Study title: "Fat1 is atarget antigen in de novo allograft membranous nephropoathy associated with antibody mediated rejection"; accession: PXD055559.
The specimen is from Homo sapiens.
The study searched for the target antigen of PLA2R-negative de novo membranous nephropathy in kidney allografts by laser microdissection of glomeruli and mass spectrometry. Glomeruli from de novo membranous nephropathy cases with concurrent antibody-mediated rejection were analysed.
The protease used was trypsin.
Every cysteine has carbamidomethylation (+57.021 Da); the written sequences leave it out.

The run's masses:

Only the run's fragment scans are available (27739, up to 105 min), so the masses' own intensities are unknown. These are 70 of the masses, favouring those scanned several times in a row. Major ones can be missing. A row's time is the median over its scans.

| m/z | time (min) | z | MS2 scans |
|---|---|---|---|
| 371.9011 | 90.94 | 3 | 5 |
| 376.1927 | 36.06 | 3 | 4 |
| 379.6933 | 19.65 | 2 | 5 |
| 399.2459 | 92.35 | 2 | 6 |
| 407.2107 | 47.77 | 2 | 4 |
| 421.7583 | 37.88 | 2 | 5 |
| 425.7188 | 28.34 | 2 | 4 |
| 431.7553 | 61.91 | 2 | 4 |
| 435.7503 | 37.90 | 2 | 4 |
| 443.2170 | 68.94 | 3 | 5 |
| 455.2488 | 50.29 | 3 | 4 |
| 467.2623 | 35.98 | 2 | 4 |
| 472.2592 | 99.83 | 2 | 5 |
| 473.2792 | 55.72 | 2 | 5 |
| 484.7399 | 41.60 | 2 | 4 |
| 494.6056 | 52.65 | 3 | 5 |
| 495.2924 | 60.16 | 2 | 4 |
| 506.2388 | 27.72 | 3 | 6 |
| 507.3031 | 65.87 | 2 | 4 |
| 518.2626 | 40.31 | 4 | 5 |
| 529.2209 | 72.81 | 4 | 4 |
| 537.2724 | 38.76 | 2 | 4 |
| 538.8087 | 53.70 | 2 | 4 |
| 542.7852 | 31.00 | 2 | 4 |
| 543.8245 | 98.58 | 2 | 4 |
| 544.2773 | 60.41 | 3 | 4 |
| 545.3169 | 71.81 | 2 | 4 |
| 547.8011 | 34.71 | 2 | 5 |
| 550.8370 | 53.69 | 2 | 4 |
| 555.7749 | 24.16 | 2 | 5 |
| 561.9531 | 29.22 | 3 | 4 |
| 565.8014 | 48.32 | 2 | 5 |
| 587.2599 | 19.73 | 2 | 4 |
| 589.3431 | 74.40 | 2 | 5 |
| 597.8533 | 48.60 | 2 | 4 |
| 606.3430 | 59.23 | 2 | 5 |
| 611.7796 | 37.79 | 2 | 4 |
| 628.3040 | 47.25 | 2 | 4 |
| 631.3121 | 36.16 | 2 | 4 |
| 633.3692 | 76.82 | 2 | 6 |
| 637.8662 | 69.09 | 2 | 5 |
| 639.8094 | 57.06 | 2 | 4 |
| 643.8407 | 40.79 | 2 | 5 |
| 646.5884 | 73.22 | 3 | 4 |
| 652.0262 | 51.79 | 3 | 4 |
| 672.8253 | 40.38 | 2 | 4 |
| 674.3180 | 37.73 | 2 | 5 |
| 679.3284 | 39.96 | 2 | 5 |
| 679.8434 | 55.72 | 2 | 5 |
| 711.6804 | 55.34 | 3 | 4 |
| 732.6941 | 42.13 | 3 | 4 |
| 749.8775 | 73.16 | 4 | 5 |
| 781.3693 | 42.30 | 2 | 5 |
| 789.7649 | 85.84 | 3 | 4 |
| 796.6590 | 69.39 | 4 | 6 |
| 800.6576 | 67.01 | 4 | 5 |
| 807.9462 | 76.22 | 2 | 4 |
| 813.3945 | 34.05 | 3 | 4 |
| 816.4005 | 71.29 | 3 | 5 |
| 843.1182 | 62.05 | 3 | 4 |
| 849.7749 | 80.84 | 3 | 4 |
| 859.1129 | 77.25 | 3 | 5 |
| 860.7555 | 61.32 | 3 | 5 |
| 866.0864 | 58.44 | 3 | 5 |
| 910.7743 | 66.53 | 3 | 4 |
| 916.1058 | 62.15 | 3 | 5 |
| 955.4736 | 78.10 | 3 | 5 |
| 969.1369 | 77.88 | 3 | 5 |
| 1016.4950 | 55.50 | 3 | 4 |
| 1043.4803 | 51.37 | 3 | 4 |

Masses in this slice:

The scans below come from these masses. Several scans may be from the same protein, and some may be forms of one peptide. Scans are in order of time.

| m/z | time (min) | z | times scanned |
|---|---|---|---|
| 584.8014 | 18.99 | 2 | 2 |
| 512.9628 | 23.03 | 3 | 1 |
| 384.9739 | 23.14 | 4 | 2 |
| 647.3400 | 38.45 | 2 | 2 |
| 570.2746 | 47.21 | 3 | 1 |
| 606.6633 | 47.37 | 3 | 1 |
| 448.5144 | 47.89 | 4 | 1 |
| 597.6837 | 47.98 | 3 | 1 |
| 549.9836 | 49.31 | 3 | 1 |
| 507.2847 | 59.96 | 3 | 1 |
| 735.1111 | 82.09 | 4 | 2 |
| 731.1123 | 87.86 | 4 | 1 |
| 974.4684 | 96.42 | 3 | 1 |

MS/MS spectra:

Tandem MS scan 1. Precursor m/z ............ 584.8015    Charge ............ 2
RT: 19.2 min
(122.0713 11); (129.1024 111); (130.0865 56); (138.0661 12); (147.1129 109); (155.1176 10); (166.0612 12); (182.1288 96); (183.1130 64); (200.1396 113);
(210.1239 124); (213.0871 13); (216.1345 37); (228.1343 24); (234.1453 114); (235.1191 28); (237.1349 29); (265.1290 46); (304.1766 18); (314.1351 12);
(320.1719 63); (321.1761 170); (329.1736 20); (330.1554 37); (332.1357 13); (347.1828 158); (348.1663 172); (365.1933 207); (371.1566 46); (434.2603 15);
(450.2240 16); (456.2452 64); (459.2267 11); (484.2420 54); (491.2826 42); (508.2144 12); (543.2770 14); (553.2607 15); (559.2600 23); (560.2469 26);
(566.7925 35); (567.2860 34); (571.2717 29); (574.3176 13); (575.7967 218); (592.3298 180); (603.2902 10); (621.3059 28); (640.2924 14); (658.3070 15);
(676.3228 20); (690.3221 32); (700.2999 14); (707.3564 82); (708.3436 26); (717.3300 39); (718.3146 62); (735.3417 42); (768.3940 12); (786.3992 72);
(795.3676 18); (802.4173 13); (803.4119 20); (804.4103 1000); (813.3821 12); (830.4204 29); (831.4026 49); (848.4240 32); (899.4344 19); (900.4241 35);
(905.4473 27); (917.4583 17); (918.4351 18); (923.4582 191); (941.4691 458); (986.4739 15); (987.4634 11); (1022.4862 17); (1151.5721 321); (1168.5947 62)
What each peak is:
ion	m/z
y1	147.1129
y2	234.1453
y3	321.1761
y4	434.2603
y5	491.2826
y6	592.3298
y7	707.3564
y8	804.4103
y9	941.4691
b2	228.1343
b3	365.1933
b7	735.3417
b8	848.4240
b10	1022.4862
y1-H2O	129.1024
y1-NH3	130.0865
y2-H2O	216.1345
y6-H2O	574.3176
y8-H2O	786.3992
y9-H2O	923.4582
b2-H2O	210.1239
b3-H2O	347.1828
b3-NH3	348.1663
b5-H2O	559.2600
b5-NH3	560.2469
b7-H2O	717.3300
b7-NH3	718.3146
b8-H2O	830.4204
b8-NH3	831.4026
b9-NH3	918.4351
b9-H2O++	459.2267
a2	200.1396
precursor-H2O++	575.7967
precursor	1168.5947
int(PD)	213.0871
int(HP)	235.1191
int(VH)	237.1349
int(PDT)	314.1351
int(PDTG)	371.1566
int(PDTGI)	484.2420
int(PDTGIS)	571.2717
Best hit: QVHPDTGISSK (near certain, 99%)

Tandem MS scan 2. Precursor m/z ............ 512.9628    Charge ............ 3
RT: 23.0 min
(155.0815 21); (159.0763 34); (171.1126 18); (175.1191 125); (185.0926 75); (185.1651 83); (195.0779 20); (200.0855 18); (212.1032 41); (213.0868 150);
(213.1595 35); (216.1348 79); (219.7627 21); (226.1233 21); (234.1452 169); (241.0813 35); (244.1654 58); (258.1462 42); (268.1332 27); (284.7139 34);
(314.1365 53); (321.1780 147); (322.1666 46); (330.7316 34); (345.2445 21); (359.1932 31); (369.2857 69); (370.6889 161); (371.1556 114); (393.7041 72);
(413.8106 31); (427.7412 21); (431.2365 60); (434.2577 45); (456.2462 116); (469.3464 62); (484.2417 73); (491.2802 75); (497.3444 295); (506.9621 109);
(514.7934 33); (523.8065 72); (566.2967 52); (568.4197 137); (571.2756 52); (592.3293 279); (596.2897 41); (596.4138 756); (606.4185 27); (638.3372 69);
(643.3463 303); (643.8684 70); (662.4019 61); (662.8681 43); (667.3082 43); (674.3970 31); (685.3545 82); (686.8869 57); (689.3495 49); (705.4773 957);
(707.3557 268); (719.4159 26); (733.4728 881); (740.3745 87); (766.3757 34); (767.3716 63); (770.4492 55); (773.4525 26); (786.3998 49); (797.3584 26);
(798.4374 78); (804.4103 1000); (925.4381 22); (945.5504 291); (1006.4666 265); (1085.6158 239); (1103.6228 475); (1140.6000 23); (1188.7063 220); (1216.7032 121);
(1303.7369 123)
Relative to scan 1, the neutral mass is about 368.28 Da heavier. Shared peaks include that scan's y2, y3, y4, y5, y6, y7 and y8. Shifted by that mass: that scan's b2 to 596.4138 (b5 here), b3 to 733.4728 (b6 here), b7 to 1103.6228 (b10 here), b8 to 1216.7032 (b11 here).
What each peak is:
ion	m/z
y2	234.1452
y3	321.1780
y4	434.2577
y5	491.2802
y6	592.3293
y7	707.3557
y8	804.4103
y12++	662.8681
b2	213.1595
b3	369.2857
b4	497.3444
b5	596.4138
b6	733.4728
b8	945.5504
b9++	523.8065
b10	1103.6228
b11	1216.7032
b12	1303.7369
y2-H2O	216.1348
y7-H2O	689.3495
y8-H2O	786.3998
y8-H2O++	393.7041
b9-H2O++	514.7934
b10-H2O	1085.6158
b13-H2O++	686.8869
a2	185.1651
a4	469.3464
a5	568.4197
a6	705.4773
a11	1188.7063
precursor-H2O+++	506.9621
int(TG)	159.0763
int(GI)	171.1126
int(PD-CO)	185.0926
int(PD)	213.0868
int(GIS)	258.1462
int(PDT)	314.1365
int(TGIS)	359.1932
int(PDTG)	371.1556
int(PDTGI)	484.2417
int(PDTGIS)	571.2756
Best hit: VLK[+28.0313]QVHPDTGISSK (very likely, 90%)

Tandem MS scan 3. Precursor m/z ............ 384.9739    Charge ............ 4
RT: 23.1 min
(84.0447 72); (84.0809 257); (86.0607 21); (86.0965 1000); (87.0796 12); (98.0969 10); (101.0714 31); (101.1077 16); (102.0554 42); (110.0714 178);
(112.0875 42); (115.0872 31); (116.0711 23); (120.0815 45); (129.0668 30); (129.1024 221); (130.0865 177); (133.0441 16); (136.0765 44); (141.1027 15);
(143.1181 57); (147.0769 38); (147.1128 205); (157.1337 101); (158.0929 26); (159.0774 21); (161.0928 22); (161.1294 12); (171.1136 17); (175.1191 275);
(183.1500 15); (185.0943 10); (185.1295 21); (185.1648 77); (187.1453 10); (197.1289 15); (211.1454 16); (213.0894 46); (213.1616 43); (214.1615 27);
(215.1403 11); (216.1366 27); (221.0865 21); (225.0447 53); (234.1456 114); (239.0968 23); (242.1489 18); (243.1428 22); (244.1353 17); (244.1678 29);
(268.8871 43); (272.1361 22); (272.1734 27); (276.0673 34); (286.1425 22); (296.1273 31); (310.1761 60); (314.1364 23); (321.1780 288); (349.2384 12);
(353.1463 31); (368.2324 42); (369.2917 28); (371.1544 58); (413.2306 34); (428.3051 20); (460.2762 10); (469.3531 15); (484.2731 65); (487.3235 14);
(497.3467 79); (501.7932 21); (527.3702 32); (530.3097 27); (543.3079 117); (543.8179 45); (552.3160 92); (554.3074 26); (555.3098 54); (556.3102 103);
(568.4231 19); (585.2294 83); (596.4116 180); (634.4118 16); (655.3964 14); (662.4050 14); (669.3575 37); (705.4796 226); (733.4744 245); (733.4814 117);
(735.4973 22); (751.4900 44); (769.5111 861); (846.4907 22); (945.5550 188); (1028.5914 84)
The same neutral mass as scan 2, in a different charge state and at about the same time. Recurring here: that scan's b2, b3, b4, b5, b6, b8, y2 and y3.
What each peak is:
ion	m/z
y1	147.1128
y2	234.1456
y3	321.1780
y3++	161.0928
b2	213.1616
b3	369.2917
b4	497.3467
b5	596.4116
b6	733.4744
b8	945.5550
b10++	552.3160
y1-H2O	129.1024
y1-NH3	130.0865
y2-H2O	216.1366
b9-H2O	1028.5914
b10-H2O++	543.3079
a2	185.1648
a4	469.3531
a5	568.4231
a6	705.4796
int(GI-CO)	143.1181
int(TG)	159.0774
int(GI)	171.1136
int(PD-CO)	185.0943
int(PD)	213.0894
int(PDT-H2O)	296.1273
int(PDT)	314.1364
int(PDTG)	371.1544
imm(Q-NH3)	84.0447
imm(K-NH3)	84.0809
imm(L/I)	86.0965
imm(Q)	101.0714
imm(K)	101.1077
imm(H)	110.0714
Best hit: VLK[+28.0313]QVHPDTGISSK (very likely, 90%)

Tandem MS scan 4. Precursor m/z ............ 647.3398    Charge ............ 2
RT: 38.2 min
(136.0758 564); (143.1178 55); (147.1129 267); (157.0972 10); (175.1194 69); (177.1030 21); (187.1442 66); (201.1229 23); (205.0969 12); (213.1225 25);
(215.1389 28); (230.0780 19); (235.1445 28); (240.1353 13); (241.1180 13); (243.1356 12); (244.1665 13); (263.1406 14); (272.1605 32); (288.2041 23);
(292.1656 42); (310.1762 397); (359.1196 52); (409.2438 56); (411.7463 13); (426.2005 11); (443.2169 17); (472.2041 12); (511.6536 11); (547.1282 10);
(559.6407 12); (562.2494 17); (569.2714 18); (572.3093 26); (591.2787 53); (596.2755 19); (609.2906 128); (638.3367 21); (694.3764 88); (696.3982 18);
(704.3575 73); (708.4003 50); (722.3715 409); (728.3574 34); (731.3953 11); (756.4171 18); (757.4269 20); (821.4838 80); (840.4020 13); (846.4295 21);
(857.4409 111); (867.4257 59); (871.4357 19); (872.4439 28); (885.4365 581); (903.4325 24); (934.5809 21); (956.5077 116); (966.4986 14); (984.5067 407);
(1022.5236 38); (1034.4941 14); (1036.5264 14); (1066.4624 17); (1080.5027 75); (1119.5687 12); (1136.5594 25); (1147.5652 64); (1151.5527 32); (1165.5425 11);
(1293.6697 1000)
What each peak is:
ion	m/z
y1	147.1129
y2	310.1762
y3	409.2438
y4	572.3093
y8	1022.5236
y9	1151.5527
b2	272.1605
b5	609.2906
b6	722.3715
b7	885.4365
b7++	443.2169
b8	984.5067
b9	1147.5652
y2-H2O	292.1656
b5-H2O	591.2787
b6-H2O	704.3575
b7-H2O	867.4257
b8-H2O	966.4986
a2	244.1665
a6	694.3764
a7	857.4409
a8	956.5077
a9	1119.5687
precursor-H2O++	638.3367
precursor	1293.6697
int(SI)	201.1229
int(YV-CO)	235.1445
int(YV)	263.1406
int(YVY)	426.2005
imm(Y)	136.0758
Best hit: K[+14.0157]ESYSIYVYK (very likely, 90%)

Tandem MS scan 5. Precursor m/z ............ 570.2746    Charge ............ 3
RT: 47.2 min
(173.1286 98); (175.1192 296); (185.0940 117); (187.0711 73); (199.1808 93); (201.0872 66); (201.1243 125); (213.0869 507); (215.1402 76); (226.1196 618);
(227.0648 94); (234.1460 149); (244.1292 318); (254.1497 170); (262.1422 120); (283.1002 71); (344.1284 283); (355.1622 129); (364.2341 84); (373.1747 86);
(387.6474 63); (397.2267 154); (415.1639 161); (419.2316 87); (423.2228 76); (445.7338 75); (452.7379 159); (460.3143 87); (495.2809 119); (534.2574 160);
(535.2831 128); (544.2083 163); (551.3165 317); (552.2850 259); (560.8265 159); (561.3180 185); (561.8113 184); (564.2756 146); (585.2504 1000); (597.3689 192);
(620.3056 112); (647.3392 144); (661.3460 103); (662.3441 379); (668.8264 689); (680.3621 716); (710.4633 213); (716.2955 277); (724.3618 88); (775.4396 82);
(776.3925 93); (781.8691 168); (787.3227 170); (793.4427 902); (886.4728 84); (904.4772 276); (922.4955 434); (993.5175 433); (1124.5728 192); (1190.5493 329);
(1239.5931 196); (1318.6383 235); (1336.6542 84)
What each peak is:
ion	m/z
y13	1239.5931
b3	373.1747
b6	680.3621
b14	1336.6542
b14++	668.8264
b16++	781.8691
y15-NH3++	724.3618
b2-H2O	227.0648
b3-H2O	355.1622
b6-H2O	662.3441
b14-H2O	1318.6383
precursor-H2O+++	564.2756
Best hit: EDKPPLAPSGGTEGPEQ (long shot, 25%)

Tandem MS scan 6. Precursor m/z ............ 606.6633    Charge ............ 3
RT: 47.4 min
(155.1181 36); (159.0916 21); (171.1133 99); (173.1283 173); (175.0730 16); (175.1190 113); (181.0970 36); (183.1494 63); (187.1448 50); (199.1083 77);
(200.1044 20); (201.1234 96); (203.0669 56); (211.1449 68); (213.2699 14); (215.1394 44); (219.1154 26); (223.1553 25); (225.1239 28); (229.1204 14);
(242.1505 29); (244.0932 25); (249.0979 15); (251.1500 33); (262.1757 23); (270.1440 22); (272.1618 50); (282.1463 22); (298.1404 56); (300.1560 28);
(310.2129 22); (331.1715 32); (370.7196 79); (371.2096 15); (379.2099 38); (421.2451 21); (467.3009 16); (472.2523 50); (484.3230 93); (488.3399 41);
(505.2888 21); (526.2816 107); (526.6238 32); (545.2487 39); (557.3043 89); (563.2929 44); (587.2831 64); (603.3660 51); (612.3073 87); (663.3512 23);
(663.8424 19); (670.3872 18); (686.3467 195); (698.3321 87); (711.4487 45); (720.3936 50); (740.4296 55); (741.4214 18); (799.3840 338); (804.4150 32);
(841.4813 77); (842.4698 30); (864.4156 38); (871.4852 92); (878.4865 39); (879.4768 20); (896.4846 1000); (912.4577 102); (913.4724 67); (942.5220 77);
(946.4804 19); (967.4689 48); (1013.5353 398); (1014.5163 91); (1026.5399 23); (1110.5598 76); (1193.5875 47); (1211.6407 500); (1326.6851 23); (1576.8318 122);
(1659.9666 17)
What each peak is: no ion series assigned
Best hit: unknown

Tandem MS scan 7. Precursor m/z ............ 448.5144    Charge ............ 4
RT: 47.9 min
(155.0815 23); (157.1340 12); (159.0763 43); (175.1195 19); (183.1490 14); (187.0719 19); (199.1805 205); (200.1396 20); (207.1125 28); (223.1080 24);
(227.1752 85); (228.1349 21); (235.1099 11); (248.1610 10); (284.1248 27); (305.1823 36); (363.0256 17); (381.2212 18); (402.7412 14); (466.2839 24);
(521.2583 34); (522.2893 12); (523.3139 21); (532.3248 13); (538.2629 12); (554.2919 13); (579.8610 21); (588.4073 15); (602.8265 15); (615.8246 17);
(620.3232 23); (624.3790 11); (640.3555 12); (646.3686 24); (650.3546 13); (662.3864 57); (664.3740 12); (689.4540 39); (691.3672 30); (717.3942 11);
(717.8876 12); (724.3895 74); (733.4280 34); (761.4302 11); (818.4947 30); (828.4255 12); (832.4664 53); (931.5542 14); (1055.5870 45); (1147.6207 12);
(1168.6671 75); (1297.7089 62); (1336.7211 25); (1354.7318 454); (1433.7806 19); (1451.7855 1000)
What each peak is:
ion	m/z
y2	248.1610
y3	305.1823
y5	521.2583
y6	620.3232
y7	691.3672
y8	828.4255
y10	1055.5870
y11	1168.6671
y12	1297.7089
y13	1354.7318
y14	1451.7855
y15+++	522.2893
b2	227.1752
y12-H2O++	640.3555
y13-H2O	1336.7211
y14-H2O	1433.7806
y14-H2O++	717.3942
y14-NH3++	717.8876
a2	199.1805
int(PG)	155.0815
int(GT)	159.0763
int(GE)	187.0719
int(PGE)	284.1248
Best hit: LLLPGELAK[+28.0313]HAVSEGTK (very likely, 85%)

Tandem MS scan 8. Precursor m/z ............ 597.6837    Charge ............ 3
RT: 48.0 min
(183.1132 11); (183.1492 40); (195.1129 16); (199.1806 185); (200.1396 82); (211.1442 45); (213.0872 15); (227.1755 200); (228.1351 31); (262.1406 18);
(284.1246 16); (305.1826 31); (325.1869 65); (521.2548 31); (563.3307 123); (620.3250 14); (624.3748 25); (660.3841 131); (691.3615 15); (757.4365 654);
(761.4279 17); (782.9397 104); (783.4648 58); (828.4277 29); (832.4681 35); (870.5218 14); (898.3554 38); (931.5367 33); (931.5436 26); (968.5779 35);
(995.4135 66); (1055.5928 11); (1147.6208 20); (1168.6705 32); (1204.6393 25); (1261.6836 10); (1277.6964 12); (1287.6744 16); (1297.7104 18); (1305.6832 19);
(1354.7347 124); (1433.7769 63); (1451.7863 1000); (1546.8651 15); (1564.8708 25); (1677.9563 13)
The same neutral mass as scan 7, in a different charge state and at about the same time. Shared peaks include that scan's y6, y7, y8, y10, y11, y12, y13 and y14.
What each peak is:
ion	m/z
y3	305.1826
y5	521.2548
y6	620.3250
y7	691.3615
y8	828.4277
y10	1055.5928
y11	1168.6705
y12	1297.7104
y13	1354.7347
y14	1451.7863
y15	1564.8708
y15++	782.9397
y16	1677.9563
b2	227.1755
y14-H2O	1433.7769
y15-H2O	1546.8651
a2	199.1806
int(LP-CO)	183.1492
int(LP)	211.1442
int(PGE)	284.1246
int(PGELAK[+28.0313])	624.3748
Best hit: LLLPGELAK[+28.0313]HAVSEGTK (very likely, 85%)

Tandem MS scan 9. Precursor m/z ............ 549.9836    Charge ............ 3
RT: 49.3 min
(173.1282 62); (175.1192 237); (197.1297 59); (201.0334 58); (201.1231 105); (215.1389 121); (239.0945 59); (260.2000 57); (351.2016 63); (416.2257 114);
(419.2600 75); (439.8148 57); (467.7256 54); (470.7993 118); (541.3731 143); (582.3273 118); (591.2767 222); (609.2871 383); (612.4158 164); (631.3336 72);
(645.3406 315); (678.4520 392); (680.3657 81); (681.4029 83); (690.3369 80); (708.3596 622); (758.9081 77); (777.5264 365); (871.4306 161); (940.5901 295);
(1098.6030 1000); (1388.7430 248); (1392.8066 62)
What each peak is:
ion	m/z
y2	260.2000
y5	678.4520
y6	777.5264
y7	940.5901
y7++	470.7993
b6	708.3596
b7	871.4306
b10++	645.3406
b11	1388.7430
b6-H2O	690.3369
a6	680.3657
int(SI-CO)	173.1282
int(SI)	201.1231
int(YVYK[+28.0313])	582.3273
Best hit: KESYSIYVYK[+28.0313]VLK (long shot, 35%)

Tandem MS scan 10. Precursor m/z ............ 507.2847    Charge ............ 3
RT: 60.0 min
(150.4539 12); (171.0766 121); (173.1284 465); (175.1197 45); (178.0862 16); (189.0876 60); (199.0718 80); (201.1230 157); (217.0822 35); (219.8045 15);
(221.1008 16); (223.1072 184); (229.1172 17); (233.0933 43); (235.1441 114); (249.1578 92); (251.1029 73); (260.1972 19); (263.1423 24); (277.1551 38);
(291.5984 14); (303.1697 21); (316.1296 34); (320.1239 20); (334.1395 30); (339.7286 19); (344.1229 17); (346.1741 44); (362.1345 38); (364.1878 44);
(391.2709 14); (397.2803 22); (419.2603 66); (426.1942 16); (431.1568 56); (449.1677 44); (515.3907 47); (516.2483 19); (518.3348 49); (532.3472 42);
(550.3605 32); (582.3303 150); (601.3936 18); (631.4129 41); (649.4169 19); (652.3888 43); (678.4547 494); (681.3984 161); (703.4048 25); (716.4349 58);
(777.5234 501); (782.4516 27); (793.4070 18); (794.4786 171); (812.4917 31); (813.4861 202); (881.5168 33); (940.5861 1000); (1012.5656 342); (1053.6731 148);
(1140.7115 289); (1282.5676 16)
What each peak is:
ion	m/z
y2	260.1972
y4	515.3907
y5	678.4547
y5++	339.7286
y6	777.5234
y7	940.5861
y8	1053.6731
y9	1140.7115
y10++	652.3888
b2	217.0822
b2-H2O	199.0718
b3-H2O	362.1345
b4-H2O	449.1677
a2	189.0876
int(SI-CO)	173.1284
int(SI)	201.1230
int(SY-CO)	223.1072
int(SY-H2O)	233.0933
int(IY-CO)	249.1578
int(SY)	251.1029
int(IY)	277.1551
int(YSI-H2O)	346.1741
int(YSI)	364.1878
int(VYK[+28.0313]V)	518.3348
int(YK[+28.0313]VL)	532.3472
int(YVYK[+28.0313])	582.3303
Best hit: ESYSIYVYK[+28.0313]VLK (very likely, 85%)

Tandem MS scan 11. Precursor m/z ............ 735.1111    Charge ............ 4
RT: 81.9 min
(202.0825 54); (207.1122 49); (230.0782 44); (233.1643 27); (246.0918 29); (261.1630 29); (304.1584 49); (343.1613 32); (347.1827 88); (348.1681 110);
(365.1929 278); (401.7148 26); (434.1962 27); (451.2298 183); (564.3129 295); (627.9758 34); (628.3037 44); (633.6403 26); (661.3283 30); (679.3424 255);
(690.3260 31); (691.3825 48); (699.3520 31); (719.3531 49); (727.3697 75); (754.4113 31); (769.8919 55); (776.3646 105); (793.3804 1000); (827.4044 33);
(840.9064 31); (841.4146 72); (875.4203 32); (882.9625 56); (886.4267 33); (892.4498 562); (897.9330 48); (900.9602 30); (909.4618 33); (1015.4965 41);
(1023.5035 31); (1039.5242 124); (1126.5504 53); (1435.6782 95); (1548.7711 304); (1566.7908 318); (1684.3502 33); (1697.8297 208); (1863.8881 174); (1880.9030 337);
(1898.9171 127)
What each peak is: no ion series assigned
Best hit: no reliable match

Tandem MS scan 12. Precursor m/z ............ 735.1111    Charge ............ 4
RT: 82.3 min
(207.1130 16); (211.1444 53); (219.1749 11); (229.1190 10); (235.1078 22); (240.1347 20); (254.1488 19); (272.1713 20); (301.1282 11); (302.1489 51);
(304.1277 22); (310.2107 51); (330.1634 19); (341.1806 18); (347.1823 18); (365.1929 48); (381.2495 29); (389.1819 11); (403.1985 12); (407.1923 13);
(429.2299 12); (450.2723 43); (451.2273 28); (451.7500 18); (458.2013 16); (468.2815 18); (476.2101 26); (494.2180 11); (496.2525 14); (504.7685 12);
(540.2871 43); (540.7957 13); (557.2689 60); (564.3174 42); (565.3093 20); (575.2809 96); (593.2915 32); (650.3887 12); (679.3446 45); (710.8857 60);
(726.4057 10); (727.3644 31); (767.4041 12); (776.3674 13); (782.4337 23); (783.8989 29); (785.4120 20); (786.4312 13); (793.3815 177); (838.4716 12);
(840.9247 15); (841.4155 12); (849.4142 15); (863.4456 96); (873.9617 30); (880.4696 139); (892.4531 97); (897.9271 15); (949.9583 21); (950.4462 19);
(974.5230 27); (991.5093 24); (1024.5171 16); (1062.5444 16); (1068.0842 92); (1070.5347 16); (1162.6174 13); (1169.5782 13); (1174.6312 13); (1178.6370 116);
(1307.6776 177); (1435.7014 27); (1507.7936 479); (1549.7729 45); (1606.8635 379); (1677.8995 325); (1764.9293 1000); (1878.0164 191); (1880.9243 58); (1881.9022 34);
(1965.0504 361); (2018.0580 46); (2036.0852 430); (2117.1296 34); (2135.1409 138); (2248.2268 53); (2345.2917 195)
What each peak is: no ion series assigned
Best hit: no reliable match

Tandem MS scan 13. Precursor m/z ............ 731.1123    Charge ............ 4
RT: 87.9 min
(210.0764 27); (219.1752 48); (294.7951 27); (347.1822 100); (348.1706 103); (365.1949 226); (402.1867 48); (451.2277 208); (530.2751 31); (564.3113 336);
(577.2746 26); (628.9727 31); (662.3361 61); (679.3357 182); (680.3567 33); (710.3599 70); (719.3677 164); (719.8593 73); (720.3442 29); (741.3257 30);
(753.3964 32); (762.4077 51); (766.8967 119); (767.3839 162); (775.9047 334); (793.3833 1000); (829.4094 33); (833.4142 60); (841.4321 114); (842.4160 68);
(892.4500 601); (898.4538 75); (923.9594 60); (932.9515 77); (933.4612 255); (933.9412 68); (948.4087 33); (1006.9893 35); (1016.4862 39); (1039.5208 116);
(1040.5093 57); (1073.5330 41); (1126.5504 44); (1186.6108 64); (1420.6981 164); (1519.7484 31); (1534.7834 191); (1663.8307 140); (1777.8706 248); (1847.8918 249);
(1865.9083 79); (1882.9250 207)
What each peak is:
ion	m/z
y3	451.2277
y4	564.3113
y5	679.3357
y6	793.3833
y7	892.4500
y8	1039.5208
y9	1126.5504
b3	365.1949
b5	577.2746
b14++	719.3677
b15++	775.9047
b16++	841.4321
b17++	898.4538
b18	1882.9250
b20+++	710.3599
b3-H2O	347.1822
b3-NH3	348.1706
b14-NH3	1420.6981
b15-H2O++	766.8967
b15-NH3++	767.3839
b16-H2O	1663.8307
b17-H2O	1777.8706
b18-NH3	1865.9083
b18-H2O++	932.9515
b18-NH3++	933.4612
b19-NH3++	1006.9893
Best hit: QVHPDTGISSK[+28.0313]AMGIMNSFVNDIFER (long shot, 35%)

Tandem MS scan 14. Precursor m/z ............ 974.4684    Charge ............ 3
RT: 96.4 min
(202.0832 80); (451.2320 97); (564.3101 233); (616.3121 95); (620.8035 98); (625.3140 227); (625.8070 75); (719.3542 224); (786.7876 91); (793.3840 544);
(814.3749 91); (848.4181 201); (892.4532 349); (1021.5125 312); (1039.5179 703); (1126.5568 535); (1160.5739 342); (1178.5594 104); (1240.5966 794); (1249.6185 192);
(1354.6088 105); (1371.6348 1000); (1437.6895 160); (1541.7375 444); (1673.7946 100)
What each peak is:
ion	m/z
y3	451.2320
y4	564.3101
y6	793.3840
y7	892.4532
y8	1039.5179
y9	1126.5568
y10	1240.5966
y10++	620.8035
y11	1371.6348
y13	1541.7375
b8	848.4181
b11	1178.5594
b12	1249.6185
b12++	625.3140
b14	1437.6895
b14++	719.3542
y8-H2O	1021.5125
y11-NH3	1354.6088
b11-H2O	1160.5739
b12-H2O++	616.3121
int(NS)	202.0832
Best hit: QVHPDTGISSK[+27.9949]AMGIMNSFVNDIFER (very likely, 90%)

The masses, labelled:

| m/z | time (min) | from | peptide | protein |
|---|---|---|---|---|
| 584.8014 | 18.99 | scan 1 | QVHPDTGISSK | H2BC21 (or a close relative) |
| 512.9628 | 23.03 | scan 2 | VLK[+28.0313]QVHPDTGISSK | H2BC21 (or a close relative) |
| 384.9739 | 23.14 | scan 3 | VLK[+28.0313]QVHPDTGISSK | H2BC21 (or a close relative) |
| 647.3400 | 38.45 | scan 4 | K[+14.0157]ESYSIYVYK | H2BC21 (or a close relative) |
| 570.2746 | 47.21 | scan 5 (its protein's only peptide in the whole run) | EDKPPLAPSGGTEGPEQ (only a guess) | ATXN2L, if the peptide is right (rests on one peptide) |
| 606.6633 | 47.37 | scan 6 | unassigned | - |
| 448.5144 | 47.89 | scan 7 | LLLPGELAK[+28.0313]HAVSEGTK | H2BC21 (or a close relative) |
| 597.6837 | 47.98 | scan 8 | LLLPGELAK[+28.0313]HAVSEGTK | H2BC21 (or a close relative) |
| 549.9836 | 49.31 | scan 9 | KESYSIYVYK[+28.0313]VLK (only a guess) | H2BC21 (or a close relative), if the peptide is right |
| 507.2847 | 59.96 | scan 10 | ESYSIYVYK[+28.0313]VLK | H2BC21 (or a close relative) |
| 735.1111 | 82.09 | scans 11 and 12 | unassigned | - |
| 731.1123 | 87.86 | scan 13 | QVHPDTGISSK[+28.0313]AMGIMNSFVNDIFER (only a guess) | H2BC21 (or a close relative), if the peptide is right |
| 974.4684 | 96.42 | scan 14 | QVHPDTGISSK[+27.9949]AMGIMNSFVNDIFER | H2BC21 (or a close relative) |

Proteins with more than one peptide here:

- Scans 1, 2, 3, 4, 7, 8, 10 and 14: 6 peptides of Histone H2B type 2-E (H2BC21, Q16778). These scans cover residues 35-73 and 101-117 of its 126 residues. Each could also come from a close relative. Scans 9 and 13 may belong here too.